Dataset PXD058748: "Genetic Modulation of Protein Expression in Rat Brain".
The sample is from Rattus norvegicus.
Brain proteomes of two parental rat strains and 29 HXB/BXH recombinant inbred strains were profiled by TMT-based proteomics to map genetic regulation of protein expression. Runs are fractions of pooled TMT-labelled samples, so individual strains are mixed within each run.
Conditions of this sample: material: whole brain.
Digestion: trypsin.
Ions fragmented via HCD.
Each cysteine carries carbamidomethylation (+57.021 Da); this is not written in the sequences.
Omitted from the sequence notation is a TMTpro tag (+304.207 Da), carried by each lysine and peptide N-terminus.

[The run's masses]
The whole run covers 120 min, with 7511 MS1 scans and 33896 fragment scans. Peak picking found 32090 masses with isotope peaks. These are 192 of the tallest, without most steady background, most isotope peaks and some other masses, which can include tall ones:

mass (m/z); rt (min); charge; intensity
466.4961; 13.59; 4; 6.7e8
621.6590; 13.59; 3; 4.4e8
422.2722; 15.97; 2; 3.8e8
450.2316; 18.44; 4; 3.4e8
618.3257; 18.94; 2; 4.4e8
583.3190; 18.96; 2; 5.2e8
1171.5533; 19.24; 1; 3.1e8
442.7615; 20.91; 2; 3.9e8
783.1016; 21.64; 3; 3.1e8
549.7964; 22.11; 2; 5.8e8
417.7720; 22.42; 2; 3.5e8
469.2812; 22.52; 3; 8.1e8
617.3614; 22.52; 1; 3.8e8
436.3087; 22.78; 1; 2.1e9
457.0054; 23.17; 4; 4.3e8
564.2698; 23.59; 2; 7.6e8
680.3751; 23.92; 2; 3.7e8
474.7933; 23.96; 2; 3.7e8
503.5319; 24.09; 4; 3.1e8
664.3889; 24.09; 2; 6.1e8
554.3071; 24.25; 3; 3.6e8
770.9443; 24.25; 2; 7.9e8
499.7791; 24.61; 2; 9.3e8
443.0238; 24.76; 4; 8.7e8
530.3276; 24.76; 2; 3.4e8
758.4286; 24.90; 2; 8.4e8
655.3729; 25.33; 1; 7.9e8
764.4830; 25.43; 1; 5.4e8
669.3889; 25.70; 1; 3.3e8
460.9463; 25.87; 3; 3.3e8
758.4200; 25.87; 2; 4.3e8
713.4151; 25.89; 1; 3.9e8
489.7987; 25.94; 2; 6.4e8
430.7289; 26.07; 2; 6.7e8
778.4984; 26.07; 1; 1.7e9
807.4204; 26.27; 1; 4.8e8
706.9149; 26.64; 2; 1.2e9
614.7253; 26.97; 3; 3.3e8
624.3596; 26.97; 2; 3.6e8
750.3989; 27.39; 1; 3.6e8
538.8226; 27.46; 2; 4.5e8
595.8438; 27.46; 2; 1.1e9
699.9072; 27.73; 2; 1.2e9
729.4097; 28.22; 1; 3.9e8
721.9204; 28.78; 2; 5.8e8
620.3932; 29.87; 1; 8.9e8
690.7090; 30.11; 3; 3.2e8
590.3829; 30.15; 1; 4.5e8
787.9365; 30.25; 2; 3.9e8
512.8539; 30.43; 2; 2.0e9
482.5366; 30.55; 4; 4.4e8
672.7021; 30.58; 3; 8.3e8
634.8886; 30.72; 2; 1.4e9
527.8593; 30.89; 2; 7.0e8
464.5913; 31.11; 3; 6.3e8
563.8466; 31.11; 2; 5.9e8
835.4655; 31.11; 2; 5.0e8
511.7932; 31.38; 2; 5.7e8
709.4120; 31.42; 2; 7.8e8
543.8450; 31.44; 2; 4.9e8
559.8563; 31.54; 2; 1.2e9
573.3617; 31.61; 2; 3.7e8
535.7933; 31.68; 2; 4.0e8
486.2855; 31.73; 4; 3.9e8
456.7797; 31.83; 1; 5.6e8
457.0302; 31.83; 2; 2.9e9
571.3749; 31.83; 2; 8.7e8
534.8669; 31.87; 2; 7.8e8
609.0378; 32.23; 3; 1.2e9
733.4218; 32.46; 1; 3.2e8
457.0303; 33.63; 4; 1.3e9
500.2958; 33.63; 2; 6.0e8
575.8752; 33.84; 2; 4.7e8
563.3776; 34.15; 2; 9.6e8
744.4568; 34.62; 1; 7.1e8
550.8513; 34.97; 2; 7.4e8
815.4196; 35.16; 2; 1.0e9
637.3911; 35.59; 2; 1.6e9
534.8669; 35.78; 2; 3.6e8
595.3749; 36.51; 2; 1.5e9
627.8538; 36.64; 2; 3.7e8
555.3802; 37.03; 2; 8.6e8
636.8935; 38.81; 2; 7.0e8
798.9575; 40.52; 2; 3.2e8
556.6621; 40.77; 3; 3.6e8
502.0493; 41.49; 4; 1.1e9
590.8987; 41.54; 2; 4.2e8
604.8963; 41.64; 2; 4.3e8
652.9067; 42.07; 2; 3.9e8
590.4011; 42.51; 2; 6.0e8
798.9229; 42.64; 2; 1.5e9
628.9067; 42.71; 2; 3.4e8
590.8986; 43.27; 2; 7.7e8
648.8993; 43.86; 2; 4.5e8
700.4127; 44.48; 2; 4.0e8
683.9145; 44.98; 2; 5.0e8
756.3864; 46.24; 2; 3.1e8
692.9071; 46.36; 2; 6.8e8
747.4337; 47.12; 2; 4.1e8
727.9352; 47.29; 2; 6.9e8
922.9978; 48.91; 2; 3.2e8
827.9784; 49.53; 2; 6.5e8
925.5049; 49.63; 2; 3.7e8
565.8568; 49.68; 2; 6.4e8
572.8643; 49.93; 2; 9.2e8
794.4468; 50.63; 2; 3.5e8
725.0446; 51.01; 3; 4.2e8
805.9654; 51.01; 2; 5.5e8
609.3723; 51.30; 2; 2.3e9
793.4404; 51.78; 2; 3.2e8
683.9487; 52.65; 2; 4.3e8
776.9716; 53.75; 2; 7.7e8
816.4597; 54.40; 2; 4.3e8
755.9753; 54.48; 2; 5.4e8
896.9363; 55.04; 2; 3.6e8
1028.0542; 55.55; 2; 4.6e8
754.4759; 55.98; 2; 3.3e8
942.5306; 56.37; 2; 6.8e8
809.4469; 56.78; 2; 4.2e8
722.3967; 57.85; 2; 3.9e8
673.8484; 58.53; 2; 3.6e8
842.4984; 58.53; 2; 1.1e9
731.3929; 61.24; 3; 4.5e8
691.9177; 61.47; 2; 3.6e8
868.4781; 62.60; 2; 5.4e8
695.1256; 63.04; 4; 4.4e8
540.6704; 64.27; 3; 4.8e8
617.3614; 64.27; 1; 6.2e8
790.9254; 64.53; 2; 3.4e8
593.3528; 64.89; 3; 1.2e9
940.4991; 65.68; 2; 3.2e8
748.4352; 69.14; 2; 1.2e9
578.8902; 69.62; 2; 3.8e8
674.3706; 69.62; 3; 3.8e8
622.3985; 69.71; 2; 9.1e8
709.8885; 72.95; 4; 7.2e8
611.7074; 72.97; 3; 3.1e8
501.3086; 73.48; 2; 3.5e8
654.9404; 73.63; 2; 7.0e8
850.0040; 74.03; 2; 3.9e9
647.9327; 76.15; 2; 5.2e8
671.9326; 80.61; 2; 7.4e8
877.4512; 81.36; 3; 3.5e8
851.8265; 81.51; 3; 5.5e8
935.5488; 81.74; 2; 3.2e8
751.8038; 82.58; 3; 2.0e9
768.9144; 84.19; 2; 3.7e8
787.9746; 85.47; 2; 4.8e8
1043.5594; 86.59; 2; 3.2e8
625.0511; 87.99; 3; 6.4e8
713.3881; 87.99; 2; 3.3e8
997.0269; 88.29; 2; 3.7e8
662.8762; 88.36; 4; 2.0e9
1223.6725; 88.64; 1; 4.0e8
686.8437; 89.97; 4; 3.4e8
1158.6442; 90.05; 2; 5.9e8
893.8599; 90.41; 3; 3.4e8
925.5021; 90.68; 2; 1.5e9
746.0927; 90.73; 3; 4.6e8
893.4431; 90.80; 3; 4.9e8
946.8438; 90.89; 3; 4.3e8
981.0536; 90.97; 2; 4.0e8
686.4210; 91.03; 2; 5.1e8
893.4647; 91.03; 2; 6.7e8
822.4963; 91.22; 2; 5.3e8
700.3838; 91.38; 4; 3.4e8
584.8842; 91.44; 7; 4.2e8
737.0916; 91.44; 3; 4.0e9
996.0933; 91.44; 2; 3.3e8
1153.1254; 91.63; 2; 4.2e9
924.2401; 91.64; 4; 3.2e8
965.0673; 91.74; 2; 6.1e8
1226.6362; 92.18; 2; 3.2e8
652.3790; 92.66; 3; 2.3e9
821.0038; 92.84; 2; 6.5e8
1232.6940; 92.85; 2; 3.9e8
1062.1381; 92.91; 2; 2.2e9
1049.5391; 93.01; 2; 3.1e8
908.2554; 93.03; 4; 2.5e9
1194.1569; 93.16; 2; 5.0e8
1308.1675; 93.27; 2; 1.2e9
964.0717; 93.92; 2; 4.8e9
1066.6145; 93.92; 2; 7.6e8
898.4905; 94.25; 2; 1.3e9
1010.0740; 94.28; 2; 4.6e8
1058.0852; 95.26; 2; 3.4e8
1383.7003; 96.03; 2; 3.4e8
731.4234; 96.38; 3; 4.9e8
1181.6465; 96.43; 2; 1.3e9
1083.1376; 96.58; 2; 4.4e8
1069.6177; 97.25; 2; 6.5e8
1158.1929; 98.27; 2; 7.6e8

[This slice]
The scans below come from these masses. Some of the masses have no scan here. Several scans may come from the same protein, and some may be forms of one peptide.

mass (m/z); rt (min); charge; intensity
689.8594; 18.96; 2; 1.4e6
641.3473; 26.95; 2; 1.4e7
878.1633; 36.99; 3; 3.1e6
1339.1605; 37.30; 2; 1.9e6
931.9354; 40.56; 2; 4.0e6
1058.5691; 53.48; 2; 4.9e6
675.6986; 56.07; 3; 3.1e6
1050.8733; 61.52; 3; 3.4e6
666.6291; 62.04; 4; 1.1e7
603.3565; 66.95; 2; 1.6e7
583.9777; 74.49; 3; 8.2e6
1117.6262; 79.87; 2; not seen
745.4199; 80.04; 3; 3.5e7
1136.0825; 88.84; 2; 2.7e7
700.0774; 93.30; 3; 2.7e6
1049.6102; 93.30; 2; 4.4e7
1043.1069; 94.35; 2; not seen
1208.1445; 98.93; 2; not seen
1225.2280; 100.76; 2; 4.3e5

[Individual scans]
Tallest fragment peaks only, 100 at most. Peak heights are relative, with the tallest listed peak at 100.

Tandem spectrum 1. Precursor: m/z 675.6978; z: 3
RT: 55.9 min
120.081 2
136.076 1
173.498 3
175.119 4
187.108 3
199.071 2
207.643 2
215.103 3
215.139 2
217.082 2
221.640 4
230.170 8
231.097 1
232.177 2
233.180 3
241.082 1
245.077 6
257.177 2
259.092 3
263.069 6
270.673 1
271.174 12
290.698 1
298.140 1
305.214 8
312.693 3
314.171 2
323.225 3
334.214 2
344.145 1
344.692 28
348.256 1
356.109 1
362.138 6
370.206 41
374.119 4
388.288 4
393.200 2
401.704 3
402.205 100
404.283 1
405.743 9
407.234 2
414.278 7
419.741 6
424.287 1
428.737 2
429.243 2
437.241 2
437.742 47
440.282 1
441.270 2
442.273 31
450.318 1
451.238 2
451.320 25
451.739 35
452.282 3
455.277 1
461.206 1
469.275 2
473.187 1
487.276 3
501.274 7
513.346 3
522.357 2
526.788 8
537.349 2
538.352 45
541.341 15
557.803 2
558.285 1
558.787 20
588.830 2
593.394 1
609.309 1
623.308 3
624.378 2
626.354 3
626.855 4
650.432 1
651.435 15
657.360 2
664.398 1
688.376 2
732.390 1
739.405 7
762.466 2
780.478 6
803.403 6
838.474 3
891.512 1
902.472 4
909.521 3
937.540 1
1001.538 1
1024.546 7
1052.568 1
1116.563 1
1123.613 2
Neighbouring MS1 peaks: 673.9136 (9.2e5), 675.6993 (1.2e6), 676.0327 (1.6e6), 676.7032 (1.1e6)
What each peak is:
  451.320 y1
  538.352 y2
  651.435 y3
  780.478 y4
  909.521 y5
  1024.546 y6
  1123.613 y7
  442.273 b1
  221.640 b1^2+
  541.341 b2
  271.174 b2^2+
  688.376 b3
  344.692 b3^2+
  803.403 b4
  402.205 b4^2+
  902.472 b5
  451.739 b5^2+
  1001.538 b6
  501.274 b6^2+
  1116.563 b7
  558.787 b7^2+
  623.308 b8^2+
  762.466 y4-H2O
  891.512 y5-H2O
  624.378 b3-CH4SO
  739.405 b4-CH4SO
  393.200 b4-H2O^2+
  838.474 b5-CH4SO
  937.540 b6-CH4SO
  1052.568 b7-CH4SO
  414.278 a1
  513.346 a2
  187.108 int DV-CO
  215.103 int DV
  217.082 int DE-CO
  231.097 int EE-CO
  241.082 int EE-H2O
  245.077 int DE
  259.092 int EE
  263.069 int M[Oxidation]D
  314.171 int DVV
  344.145 int VDE
  356.109 int DEE-H2O
  362.138 int VM[Oxidation]D
  374.119 int DEE
  461.206 int VM[Oxidation]DV
  473.187 int VDEE
  305.214 tag ion
Best hit: HVM[Oxidation]DVVDEELSK
Match confidence: 99%
Close rivals: none

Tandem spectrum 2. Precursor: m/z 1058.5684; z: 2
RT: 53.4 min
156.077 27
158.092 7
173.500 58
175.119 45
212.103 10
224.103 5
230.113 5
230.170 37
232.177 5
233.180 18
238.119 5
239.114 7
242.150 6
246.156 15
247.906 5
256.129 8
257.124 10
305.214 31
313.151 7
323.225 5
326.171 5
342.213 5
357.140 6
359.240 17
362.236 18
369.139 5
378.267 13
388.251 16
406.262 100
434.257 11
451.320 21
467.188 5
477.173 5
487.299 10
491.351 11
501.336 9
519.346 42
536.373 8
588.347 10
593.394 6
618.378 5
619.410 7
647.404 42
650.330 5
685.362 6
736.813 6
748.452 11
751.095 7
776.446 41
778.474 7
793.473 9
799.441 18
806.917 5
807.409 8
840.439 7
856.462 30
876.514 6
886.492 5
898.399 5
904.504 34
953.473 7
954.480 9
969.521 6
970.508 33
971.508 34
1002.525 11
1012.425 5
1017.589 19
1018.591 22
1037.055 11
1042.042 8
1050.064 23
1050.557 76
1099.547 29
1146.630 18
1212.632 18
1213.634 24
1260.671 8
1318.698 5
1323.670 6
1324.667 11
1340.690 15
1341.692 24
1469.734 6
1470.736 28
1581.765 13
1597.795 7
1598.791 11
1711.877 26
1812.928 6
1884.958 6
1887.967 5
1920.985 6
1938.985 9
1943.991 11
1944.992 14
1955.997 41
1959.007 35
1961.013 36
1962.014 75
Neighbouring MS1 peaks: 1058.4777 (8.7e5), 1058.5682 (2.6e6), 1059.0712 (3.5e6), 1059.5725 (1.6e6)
What each peak is:
  175.119 y1
  246.156 y2
  359.240 y3
  487.299 y4
  588.347 y5
  799.441 y7
  856.462 y8
  970.508 y9
  1099.547 y10
  1212.632 y11
  1340.690 y12
  1469.734 y13
  1597.795 y14
  406.262 b1
  519.346 b2
  647.404 b3
  776.446 b4
  904.504 b5
  1017.589 b6
  1146.630 b7
  1260.671 b8
  158.092 y1-NH3
  342.213 y3-NH3
  685.362 y6-NH3
  953.473 y9-NH3
  1323.670 y12-NH3
  501.336 b2-H2O
  886.492 b5-H2O
  378.267 a1
  491.351 a2
  619.410 a3
  748.452 a4
  876.514 a5
  1050.064 parent-NH3^2+
  313.151 int PNT
  305.214 tag ion
  971.508 y9 isotope
  1018.591 b6 isotope
  1213.634 y11 isotope
  1341.692 y12 isotope
  1598.791 y14 isotope
Best hit: TLQEQLENGPNTQLAR
Match confidence: 99%
Close rivals: none

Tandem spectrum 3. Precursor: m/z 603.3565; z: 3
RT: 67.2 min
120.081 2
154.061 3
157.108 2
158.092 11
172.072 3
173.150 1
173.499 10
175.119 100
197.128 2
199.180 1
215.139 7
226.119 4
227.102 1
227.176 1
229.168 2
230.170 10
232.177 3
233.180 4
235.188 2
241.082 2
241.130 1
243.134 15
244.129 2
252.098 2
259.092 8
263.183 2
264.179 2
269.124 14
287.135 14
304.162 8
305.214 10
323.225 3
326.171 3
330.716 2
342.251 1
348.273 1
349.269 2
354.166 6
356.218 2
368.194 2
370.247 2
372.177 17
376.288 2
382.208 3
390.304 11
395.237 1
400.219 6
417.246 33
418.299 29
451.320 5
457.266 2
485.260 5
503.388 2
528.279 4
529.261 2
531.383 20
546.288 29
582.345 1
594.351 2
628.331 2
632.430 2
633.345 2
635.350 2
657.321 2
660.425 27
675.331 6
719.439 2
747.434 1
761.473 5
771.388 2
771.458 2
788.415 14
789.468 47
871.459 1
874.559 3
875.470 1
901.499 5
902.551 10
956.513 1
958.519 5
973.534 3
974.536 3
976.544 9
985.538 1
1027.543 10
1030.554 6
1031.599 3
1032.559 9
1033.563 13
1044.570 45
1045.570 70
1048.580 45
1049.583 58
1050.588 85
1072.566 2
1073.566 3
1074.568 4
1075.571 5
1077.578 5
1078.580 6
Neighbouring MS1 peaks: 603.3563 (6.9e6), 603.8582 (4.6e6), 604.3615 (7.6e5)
What each peak is: -
Best hit: unidentified

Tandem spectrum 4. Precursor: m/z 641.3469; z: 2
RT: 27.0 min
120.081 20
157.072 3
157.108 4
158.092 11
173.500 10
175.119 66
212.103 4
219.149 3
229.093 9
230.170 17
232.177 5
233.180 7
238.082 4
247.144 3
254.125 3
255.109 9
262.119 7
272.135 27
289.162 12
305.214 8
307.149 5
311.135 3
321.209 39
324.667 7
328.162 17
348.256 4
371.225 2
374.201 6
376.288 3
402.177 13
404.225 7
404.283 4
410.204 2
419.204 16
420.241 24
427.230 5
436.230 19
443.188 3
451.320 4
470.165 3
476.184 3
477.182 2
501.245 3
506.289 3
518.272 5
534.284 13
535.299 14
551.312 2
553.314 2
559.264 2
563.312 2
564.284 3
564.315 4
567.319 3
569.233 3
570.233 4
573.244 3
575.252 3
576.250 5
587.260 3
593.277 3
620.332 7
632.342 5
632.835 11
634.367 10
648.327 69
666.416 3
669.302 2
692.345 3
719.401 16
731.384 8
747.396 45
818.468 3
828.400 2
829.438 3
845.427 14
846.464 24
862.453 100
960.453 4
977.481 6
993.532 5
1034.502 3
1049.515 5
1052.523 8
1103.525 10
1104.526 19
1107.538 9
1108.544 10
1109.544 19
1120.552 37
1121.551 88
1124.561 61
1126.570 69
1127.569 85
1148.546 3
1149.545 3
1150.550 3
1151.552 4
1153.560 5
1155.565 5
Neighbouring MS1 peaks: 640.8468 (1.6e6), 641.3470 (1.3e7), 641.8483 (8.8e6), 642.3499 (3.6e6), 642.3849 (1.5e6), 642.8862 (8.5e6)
What each peak is:
  175.119 y1
  289.162 y2
  436.230 y3
  535.299 y4
  634.367 y5
  862.453 y7
  420.241 b1
  534.284 b2
  648.327 b3
  747.396 b4
  846.464 b5
  993.532 b6
  157.108 y1-H2O
  158.092 y1-NH3
  272.135 y2-NH3
  419.204 y3-NH3
  518.272 y4-NH3
  731.384 y6-NH3
  845.427 y7-NH3
  829.438 b5-NH3
  506.289 a2
  620.332 a3
  719.401 a4
  818.468 a5
  632.342 parent-H2O^2+
  632.835 parent-NH3^2+
  219.149 int VF-CO
  229.093 int NN
  247.144 int VF
  262.119 int FN
  328.162 int NNV
  427.230 int NNVV
  120.081 imm F
  305.214 tag ion
Best hit: DNNVVFNR
Match confidence: 99%
Close rivals: none

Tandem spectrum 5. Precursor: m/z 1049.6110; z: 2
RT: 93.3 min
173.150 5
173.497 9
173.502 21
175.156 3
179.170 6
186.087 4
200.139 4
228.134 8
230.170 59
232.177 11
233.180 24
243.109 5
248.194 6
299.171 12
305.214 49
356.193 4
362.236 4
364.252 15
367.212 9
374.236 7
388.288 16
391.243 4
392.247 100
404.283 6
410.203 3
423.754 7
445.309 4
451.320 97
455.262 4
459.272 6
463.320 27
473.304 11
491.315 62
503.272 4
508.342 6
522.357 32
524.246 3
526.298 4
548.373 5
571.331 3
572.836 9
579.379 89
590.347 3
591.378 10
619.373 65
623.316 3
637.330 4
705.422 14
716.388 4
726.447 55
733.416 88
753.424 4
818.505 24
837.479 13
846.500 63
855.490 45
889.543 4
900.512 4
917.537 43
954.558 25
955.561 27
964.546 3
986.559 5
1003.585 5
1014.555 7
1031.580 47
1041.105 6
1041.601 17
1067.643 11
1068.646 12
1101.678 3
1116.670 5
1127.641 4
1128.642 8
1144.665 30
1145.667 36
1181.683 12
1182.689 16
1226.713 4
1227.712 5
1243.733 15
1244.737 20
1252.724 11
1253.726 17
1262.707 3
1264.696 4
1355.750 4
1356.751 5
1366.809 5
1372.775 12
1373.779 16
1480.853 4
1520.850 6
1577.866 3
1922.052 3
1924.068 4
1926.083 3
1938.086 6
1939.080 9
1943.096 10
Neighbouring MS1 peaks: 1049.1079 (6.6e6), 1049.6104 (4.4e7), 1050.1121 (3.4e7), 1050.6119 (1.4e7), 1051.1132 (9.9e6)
What each peak is:
  451.320 y1
  522.357 y2
  579.379 y3
  726.447 y4
  855.490 y5
  954.558 y6
  1067.643 y7
  1181.683 y8
  1252.724 y9
  392.247 b1
  491.315 b2
  619.373 b3
  733.416 b4
  846.500 b5
  917.537 b6
  1031.580 b7
  1144.665 b8
  1243.733 b9
  1372.775 b10
  837.479 y5-H2O
  473.304 b2-H2O
  716.388 b4-NH3
  900.512 b6-NH3
  1014.555 b7-NH3
  1127.641 b8-NH3
  1226.713 b9-NH3
  1355.750 b10-NH3
  364.252 a1
  463.320 a2
  591.378 a3
  705.422 a4
  818.505 a5
  889.543 a6
  1003.585 a7
  1116.670 a8
  1041.105 parent-NH3^2+
  186.087 int AN
  200.139 int VQ-CO
  228.134 int VQ
  243.109 int QN
  299.171 int NLA
  356.193 int QNL
  455.262 int VQNL
  305.214 tag ion
  955.561 y6 isotope
  1068.646 y7 isotope
  1145.667 b8 isotope
  1182.689 y8 isotope
  1227.712 b9-NH3 isotope
  1244.737 b9 isotope
  1253.726 y9 isotope
  1356.751 b10-NH3 isotope
  1373.779 b10 isotope
Best hit: SVQNLANLVEFGAK
Match confidence: 99%
Close rivals: none

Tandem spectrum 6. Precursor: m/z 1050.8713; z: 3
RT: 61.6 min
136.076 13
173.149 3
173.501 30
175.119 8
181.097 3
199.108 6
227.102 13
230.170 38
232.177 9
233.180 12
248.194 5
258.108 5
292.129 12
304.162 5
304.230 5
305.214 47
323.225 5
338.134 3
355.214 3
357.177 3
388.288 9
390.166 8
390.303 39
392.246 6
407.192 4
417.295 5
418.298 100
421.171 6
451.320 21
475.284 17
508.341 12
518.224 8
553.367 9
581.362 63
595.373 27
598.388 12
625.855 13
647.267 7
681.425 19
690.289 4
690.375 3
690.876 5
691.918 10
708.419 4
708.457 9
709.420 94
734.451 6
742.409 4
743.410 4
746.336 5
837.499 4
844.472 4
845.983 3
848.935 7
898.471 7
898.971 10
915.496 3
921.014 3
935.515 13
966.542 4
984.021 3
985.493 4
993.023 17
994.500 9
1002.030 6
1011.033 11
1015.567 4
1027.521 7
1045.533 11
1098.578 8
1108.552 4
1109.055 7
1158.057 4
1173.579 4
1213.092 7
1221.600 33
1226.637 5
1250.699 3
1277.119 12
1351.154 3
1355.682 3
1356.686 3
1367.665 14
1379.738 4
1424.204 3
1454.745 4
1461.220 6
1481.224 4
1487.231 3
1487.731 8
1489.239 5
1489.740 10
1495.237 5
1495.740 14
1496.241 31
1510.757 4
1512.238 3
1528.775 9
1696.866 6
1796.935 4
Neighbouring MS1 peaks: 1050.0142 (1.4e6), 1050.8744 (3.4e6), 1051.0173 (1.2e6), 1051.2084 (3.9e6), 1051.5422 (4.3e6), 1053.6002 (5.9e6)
What each peak is:
  451.320 y1
  508.341 y2
  595.373 y3
  708.457 y4
  837.499 y5
  966.542 y6
  1250.699 y8
  625.855 y8^2+
  1379.738 y9
  690.375 y9^2+
  1696.866 y12
  848.935 y12^2+
  898.471 y13^2+
  1108.552 y16^2+
  1221.600 y18^2+
  418.298 b1
  581.362 b2
  709.420 b3
  935.515 b5
  1098.578 b6
  1226.637 b7
  1355.682 b8
  1454.745 b9
  1277.119 y19-NH3^2+
  390.303 a1
  553.367 a2
  681.425 a3
  199.108 int PE-CO
  227.102 int PE
  258.108 int QE
  292.129 int YQ
  357.177 int QEV
  390.166 int PEY
  421.171 int EYQ
  518.224 int YQPE
  647.267 int PEYQE
  746.336 int PEYQEV
  136.076 imm Y
  305.214 tag ion
  690.876 y9^2+ isotope
  898.971 y13^2+ isotope
  1109.055 y16^2+ isotope
  1356.686 b8 isotope
Best hit: LYQPEYQEVSTEEQREEISGK
Match confidence: 99%
Close rivals: none

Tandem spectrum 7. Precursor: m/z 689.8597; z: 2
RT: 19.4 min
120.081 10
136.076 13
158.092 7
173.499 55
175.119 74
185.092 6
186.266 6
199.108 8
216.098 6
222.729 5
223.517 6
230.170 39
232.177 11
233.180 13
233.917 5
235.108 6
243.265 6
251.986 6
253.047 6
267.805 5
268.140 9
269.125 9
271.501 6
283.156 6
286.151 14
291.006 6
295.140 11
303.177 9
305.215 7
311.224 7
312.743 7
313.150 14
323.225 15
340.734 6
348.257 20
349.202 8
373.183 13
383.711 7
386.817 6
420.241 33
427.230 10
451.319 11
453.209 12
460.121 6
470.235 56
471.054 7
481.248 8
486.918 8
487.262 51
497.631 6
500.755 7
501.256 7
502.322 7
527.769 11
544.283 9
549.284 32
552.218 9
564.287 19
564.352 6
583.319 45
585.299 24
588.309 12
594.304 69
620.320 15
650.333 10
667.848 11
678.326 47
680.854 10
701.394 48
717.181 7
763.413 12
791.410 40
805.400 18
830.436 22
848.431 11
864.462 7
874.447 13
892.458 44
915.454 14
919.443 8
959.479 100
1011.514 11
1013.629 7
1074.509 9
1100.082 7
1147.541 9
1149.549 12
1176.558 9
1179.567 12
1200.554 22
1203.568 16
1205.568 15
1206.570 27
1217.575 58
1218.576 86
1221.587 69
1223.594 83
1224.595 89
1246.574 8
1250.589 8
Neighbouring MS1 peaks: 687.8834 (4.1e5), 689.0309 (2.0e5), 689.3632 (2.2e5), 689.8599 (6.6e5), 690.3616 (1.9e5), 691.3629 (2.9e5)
What each peak is:
  175.119 y1
  303.177 y2
  487.262 y4
  588.309 y5
  701.394 y6
  830.436 y7
  959.479 y8
  420.241 b1
  549.284 b2
  678.326 b3
  791.410 b4
  892.458 b5
  158.092 y1-NH3
  286.151 y2-NH3
  373.183 y3-NH3
  470.235 y4-NH3
  874.447 b5-H2O
  650.333 a3
  763.413 a4
  864.462 a5
  680.854 parent-H2O^2+
  295.140 int PSQ-H2O
  313.150 int PSQ
  305.215 tag ion
Best hit: DEELTPSQR
Match confidence: 99%
Close rivals: none

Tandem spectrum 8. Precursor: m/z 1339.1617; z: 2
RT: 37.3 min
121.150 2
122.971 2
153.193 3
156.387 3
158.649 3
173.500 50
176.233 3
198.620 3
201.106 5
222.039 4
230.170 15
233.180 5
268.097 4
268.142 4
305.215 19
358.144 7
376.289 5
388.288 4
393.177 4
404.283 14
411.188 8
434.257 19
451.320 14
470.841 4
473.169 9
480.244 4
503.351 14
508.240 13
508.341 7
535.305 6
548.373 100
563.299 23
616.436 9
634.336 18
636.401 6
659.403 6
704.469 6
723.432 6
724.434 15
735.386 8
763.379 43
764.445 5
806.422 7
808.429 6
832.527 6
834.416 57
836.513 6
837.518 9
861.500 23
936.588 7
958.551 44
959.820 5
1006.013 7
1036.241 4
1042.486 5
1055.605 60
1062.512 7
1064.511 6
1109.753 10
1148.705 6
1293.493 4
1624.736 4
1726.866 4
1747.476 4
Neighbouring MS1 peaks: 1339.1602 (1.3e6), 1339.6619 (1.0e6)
What each peak is:
  451.320 y1
  548.373 y2
  764.445 y4
  861.500 y5
  958.551 y6
  1055.605 y7
  434.257 b1
  563.299 b2
  634.336 b3
  763.379 b4
  834.416 b5
  1062.512 b7
  659.403 y3-H2O
  535.305 a2
  735.386 a4
  806.422 a5
  358.144 int PME
  411.188 int PPSE
  473.169 int PMED
  508.240 int PPPSE
  305.215 tag ion
Best hit: EEAEAPMEDTSQPPPSEPK
Match confidence: 99%
Close rivals: none

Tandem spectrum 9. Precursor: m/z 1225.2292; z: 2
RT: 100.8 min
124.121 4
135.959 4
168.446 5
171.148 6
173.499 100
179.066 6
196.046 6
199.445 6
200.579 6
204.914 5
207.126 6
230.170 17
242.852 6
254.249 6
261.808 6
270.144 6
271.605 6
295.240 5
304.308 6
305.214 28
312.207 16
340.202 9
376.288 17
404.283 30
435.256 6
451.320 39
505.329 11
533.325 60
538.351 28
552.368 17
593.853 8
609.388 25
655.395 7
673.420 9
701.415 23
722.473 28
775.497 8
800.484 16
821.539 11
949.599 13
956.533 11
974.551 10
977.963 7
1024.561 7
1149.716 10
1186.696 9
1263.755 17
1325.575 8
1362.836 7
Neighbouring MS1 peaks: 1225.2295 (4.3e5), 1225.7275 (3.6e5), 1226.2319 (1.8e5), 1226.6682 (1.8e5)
What each peak is:
  451.320 y1
  538.351 y2
  609.388 y3
  722.473 y4
  821.539 y5
  949.599 y6
  1149.716 y8
  1263.755 y9
  1362.836 y10
  404.283 b1
  533.325 b2
  701.415 b4
  800.484 b5
  974.551 b7
  1186.696 b9
  956.533 b7-H2O
  376.288 a1
  505.329 a2
  673.420 a4
  305.214 tag ion
Best hit: VEPAVSSIVNSIQVLASK
Match confidence: 99%
Close rivals: none

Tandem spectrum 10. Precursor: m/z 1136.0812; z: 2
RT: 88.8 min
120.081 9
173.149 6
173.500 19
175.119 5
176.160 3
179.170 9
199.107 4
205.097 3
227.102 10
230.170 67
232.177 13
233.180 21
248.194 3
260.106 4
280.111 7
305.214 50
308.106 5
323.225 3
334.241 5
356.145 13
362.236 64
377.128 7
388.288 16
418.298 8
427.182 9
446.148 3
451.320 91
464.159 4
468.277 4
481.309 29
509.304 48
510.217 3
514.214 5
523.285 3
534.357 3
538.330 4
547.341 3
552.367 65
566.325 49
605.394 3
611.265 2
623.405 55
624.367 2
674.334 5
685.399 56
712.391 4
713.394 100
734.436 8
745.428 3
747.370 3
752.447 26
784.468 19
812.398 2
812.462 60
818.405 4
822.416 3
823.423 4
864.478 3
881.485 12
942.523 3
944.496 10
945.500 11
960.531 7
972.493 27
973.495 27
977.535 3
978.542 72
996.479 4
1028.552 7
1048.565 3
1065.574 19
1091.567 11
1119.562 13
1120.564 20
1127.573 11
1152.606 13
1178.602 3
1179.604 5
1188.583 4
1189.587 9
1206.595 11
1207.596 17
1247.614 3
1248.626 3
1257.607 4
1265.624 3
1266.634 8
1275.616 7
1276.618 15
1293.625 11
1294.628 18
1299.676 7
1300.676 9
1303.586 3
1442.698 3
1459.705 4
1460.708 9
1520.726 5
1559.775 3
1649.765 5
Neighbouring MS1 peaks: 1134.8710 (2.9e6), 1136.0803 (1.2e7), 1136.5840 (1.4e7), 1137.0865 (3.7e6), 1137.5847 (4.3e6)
What each peak is:
  451.320 y1
  552.367 y2
  623.405 y3
  752.447 y4
  881.485 y5
  978.542 y6
  1065.574 y7
  1152.606 y8
  1299.676 y9
  1459.705 y10
  362.236 b1
  509.304 b2
  566.325 b3
  713.394 b4
  812.462 b5
  972.493 b6
  1119.562 b7
  1206.595 b8
  1293.625 b9
  534.357 y2-H2O
  605.394 y3-H2O
  734.436 y4-H2O
  960.531 y6-H2O
  1188.583 b8-H2O
  1275.616 b9-H2O
  334.241 a1
  481.309 a2
  538.330 a3
  685.399 a4
  784.468 a5
  944.496 a6
  1091.567 a7
  1178.602 a8
  1265.624 a9
  1127.573 parent-NH3^2+
  199.107 int PE-CO
  205.097 int FG
  227.102 int PE
  260.106 int VC
  280.111 int CF-CO
  308.106 int CF
  356.145 int PEE
  427.182 int PEEA
  120.081 imm F
  305.214 tag ion
  945.500 a6 isotope
  973.495 b6 isotope
  1300.676 y9 isotope
Best hit: GFGFVCFSSPEEATK
Match confidence: 99%
Close rivals: none

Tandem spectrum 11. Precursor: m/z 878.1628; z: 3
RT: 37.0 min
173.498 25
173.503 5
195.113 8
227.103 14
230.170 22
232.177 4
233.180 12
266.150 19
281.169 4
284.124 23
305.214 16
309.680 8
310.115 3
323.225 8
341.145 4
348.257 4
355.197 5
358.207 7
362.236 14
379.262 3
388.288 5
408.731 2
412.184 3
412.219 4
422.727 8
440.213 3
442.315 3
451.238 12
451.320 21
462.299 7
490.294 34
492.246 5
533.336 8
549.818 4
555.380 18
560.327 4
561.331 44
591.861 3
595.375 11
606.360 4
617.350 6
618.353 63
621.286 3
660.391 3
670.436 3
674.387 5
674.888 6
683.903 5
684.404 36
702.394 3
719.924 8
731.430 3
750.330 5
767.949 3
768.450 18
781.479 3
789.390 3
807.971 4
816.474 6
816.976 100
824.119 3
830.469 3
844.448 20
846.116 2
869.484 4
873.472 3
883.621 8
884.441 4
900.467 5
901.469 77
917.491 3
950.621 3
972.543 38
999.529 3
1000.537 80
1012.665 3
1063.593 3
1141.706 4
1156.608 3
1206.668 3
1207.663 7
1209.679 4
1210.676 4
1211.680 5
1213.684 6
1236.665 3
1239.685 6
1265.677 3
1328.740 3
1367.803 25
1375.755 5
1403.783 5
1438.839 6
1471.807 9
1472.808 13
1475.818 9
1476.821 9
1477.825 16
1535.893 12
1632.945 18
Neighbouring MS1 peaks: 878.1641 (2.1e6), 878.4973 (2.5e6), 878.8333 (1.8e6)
What each peak is:
  451.320 y1
  883.621 y2
  442.315 y2^2+
  1012.665 y3
  1141.706 y4
  1367.803 y6
  684.404 y6^2+
  1438.839 y7
  719.924 y7^2+
  1535.893 y8
  768.450 y8^2+
  1632.945 y9
  816.976 y9^2+
  362.236 b1
  490.294 b2
  561.331 b3
  618.353 b4
  844.448 b6
  901.469 b7
  1000.537 b8
  1265.677 b11
  807.971 y9-H2O^2+
  1063.593 y15-NH3^2+
  884.441 b7-NH3
  462.299 a2
  533.336 a3
  873.472 a7
  972.543 a8
  195.113 int PP
  227.103 int PE
  266.150 int PPA
  284.124 int GPE
  341.145 int GPEG
  492.246 int PPAPE
  621.286 int PPAPEE
  917.491 int PEEEK
  305.214 tag ion
Best hit: GQAGPEGVPPAPEEEKK
Match confidence: 99%
Close rivals: none

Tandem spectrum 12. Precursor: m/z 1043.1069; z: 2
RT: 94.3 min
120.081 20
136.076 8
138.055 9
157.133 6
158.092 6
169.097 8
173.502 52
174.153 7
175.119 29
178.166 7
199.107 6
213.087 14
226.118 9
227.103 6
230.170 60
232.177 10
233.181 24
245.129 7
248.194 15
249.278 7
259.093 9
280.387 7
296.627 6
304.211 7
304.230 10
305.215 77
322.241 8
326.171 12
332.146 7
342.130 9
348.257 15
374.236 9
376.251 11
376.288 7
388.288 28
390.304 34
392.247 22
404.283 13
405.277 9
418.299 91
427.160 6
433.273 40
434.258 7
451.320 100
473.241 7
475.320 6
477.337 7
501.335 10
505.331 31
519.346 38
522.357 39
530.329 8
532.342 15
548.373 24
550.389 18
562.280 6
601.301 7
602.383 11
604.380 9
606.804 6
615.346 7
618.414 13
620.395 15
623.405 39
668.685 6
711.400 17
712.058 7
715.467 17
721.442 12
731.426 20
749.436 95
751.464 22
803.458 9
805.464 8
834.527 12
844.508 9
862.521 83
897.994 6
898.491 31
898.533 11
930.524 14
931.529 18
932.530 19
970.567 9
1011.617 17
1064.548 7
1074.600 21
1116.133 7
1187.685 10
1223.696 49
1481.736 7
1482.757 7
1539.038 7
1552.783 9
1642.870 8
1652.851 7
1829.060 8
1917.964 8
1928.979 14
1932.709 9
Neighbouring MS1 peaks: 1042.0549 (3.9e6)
What each peak is:
  451.320 y1
  522.357 y2
  623.405 y3
  751.464 y4
  898.533 y5
  1011.617 y6
  1223.696 y8
  418.299 b1
  519.346 b2
  620.395 b3
  749.436 b4
  862.521 b5
  1074.600 b7
  1187.685 b8
  505.331 y2-NH3
  501.335 b2-H2O
  602.383 b3-H2O
  731.426 b4-H2O
  844.508 b5-H2O
  390.304 a1
  721.442 a4
  834.527 a5
  213.087 int PD
  326.171 int LPD
  332.146 int TTE
  473.241 int PDLF
  601.301 int PDLFQ
  120.081 imm F
  305.215 tag ion
Best hit: LTTELPDLFQTAK
Match confidence: 99%
Close rivals: none
Likely also present: QVAAEFSDAVTEEILR, charge 2, m/z 1041.55; its peaks: y1 175.119, y4 530.329, b2 532.342, b5 803.458, y8 930.524, b12 1552.783

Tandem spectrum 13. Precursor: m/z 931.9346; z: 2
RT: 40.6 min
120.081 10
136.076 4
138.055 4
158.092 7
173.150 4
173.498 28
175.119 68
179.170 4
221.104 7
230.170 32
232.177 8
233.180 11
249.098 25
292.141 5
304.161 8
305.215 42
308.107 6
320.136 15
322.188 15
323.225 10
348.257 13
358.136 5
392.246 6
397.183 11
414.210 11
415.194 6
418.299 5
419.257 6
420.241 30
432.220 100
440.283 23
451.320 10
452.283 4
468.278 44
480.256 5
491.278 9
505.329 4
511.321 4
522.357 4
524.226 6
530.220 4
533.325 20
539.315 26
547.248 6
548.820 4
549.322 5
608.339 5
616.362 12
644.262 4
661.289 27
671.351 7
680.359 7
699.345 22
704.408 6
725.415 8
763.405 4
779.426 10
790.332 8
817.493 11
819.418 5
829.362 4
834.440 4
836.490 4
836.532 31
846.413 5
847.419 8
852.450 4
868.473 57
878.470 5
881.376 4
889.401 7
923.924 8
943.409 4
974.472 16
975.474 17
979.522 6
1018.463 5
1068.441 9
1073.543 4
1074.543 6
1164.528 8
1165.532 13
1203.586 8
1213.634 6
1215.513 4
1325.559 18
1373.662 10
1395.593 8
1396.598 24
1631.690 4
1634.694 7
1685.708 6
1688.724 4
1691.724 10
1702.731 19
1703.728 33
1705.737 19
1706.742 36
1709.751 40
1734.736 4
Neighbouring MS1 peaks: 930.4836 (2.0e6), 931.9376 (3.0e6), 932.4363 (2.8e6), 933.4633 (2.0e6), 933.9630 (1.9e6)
What each peak is:
  175.119 y1
  304.161 y2
  432.220 y3
  547.248 y4
  661.289 y5
  790.332 y6
  889.401 y7
  1164.528 y9
  1395.593 y11
  468.278 b1
  539.315 b2
  699.345 b3
  846.413 b4
  974.472 b5
  1073.543 b6
  158.092 y1-NH3
  414.210 y3-H2O
  415.194 y3-NH3
  530.220 y4-NH3
  644.262 y5-NH3
  440.283 a1
  511.321 a2
  671.351 a3
  358.136 int NDQ
  120.081 imm F
  136.076 imm Y
  305.215 tag ion
  975.474 b5 isotope
Best hit: YACFQVENDQER
Match confidence: 99%
Close rivals: none

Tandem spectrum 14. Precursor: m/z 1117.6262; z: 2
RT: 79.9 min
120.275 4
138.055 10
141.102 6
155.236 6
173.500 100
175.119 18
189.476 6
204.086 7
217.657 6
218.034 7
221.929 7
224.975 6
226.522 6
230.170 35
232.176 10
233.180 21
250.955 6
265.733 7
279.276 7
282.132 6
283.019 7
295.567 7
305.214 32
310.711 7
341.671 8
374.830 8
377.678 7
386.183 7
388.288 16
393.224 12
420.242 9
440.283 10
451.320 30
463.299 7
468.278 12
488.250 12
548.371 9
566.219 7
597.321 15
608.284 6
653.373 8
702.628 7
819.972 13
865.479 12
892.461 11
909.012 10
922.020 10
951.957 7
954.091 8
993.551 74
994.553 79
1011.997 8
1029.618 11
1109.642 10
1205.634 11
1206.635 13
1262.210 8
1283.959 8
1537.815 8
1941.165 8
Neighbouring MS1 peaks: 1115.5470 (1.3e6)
What each peak is:
  175.119 y1
  393.224 y3
  653.373 y5
  993.551 y9
  1205.634 y11
  468.278 b1
  597.321 b2
  1029.618 b3
  1109.642 b4-NH3
  440.283 a1
  305.214 tag ion
  994.553 y9 isotope
  1206.635 y11 isotope
Best hit: YEKPDGSPVFIAFR
Match confidence: 99%
Close rivals: none

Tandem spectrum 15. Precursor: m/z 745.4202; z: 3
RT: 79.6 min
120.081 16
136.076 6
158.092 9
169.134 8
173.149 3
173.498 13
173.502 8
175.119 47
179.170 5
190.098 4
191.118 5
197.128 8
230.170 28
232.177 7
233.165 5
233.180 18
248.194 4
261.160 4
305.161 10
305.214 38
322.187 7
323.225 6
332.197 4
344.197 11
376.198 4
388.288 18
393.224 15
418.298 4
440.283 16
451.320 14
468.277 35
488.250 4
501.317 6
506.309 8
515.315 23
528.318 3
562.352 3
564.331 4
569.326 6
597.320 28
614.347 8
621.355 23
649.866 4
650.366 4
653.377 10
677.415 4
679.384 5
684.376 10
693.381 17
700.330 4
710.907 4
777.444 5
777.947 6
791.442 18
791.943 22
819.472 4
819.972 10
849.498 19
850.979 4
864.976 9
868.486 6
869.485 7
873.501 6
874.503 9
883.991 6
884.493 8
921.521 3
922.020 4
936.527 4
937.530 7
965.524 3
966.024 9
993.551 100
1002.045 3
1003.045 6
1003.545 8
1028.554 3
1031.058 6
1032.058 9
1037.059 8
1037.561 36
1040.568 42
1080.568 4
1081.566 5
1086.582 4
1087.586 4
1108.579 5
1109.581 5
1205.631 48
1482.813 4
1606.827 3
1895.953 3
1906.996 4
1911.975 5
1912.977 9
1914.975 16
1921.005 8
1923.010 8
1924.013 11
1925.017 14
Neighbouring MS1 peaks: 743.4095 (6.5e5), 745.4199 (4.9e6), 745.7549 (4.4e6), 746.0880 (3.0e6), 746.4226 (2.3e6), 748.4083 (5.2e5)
The same neutral mass as scan 14, in a different charge state and at about the same time. Shared peaks include scan 14's b1, b2, y1, y3, y5, y9 and y11.
What each peak is:
  175.119 y1
  322.187 y2
  393.224 y3
  506.309 y4
  653.377 y5
  849.498 y7
  936.527 y8
  993.551 y9
  1108.579 y10
  1205.631 y11
  819.472 y12^2+
  883.991 y13^2+
  468.277 b1
  597.320 b2
  515.315 b3^2+
  621.355 b5^2+
  649.866 b6^2+
  693.381 b7^2+
  1482.813 b8
  791.442 b9^2+
  864.976 b10^2+
  921.521 b11^2+
  158.092 y1-NH3
  305.161 y2-NH3
  376.198 y3-NH3
  684.376 b7-H2O^2+
  440.283 a1
  569.326 a2
  169.134 int PV-CO
  197.128 int PV
  233.165 int FI-CO
  261.160 int FI
  332.197 int FIA
  344.197 int PVF
  528.318 int PVFIA
  562.352 int EK
  120.081 imm F
  136.076 imm Y
  305.214 tag ion
  650.366 b6^2+ isotope
  791.943 b9^2+ isotope
  884.493 y13^2+ isotope
  922.020 b11^2+ isotope
  1109.581 y10 isotope
Best hit: YEKPDGSPVFIAFR
Match confidence: 99%
Close rivals: none

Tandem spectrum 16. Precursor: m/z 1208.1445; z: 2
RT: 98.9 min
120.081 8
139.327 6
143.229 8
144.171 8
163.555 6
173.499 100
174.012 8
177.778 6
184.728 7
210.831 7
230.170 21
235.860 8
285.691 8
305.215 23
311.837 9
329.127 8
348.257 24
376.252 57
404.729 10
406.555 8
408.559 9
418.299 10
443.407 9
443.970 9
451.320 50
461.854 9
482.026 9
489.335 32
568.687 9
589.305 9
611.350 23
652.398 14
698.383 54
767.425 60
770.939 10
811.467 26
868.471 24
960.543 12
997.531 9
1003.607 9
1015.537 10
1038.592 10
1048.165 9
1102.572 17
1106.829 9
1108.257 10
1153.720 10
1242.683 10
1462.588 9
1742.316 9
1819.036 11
What each peak is:
  451.320 y1
  611.350 y2
  698.383 y3
  811.467 y4
  1038.592 y6
  1242.683 y8
  376.252 b1
  489.335 b2
  652.398 b3
  767.425 b4
  868.471 b5
  1015.537 b6
  1102.572 b7
  997.531 b6-H2O
  348.257 a1
  120.081 imm F
  305.215 tag ion
Best hit: ALYDTFSAFGNILSCK
Match confidence: 99%
Close rivals: none

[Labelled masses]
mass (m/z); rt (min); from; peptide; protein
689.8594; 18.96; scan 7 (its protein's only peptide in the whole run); DEELTPSQR; Mboat2 (rests on one peptide)
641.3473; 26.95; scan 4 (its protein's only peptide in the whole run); DNNVVFNR; Timm44 (rests on one peptide)
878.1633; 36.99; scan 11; GQAGPEGVPPAPEEEKK; Hyou1
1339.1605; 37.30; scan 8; EEAEAPMEDTSQPPPSEPK; Hyou1
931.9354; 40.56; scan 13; YACFQVENDQER; Sec24c
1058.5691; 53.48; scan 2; TLQEQLENGPNTQLAR; Rrbp1
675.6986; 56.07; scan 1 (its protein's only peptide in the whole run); HVM[Oxidation]DVVDEELSK; Lonp1 (rests on one peptide)
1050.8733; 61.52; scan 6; LYQPEYQEVSTEEQREEISGK; Hyou1
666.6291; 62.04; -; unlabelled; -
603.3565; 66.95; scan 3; unlabelled; -
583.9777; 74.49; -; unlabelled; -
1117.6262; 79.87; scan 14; YEKPDGSPVFIAFR; Alcam
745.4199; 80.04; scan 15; YEKPDGSPVFIAFR; Alcam
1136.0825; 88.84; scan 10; GFGFVCFSSPEEATK; Pabpc1
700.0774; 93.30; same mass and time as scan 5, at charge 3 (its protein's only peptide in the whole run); SVQNLANLVEFGAK; Rasa1 (rests on one peptide)
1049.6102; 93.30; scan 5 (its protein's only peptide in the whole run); SVQNLANLVEFGAK; Rasa1 (rests on one peptide)
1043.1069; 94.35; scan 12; LTTELPDLFQTAK; Tjp2
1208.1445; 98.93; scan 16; ALYDTFSAFGNILSCK; Pabpc1
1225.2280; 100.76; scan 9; VEPAVSSIVNSIQVLASK; Rrbp1

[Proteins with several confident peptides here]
- Scans 2 and 9: 2 peptides of Ribosome-binding protein 1 (Rrbp1, F1M853). These scans cover residues 149-166 and 832-847 of its 1453 residues.
- Scans 6, 8 and 11: 3 peptides of Hypoxia up-regulated protein 1 (Hyou1, Q63617). These scans cover residues 624-642, 670-686 and 754-774 of its 999 residues.
- Scans 10 and 16: 2 peptides of Polyadenylate-binding protein 1 (Pabpc1, Q9EPH8). These scans cover residues 114-129 and 334-348 of its 636 residues.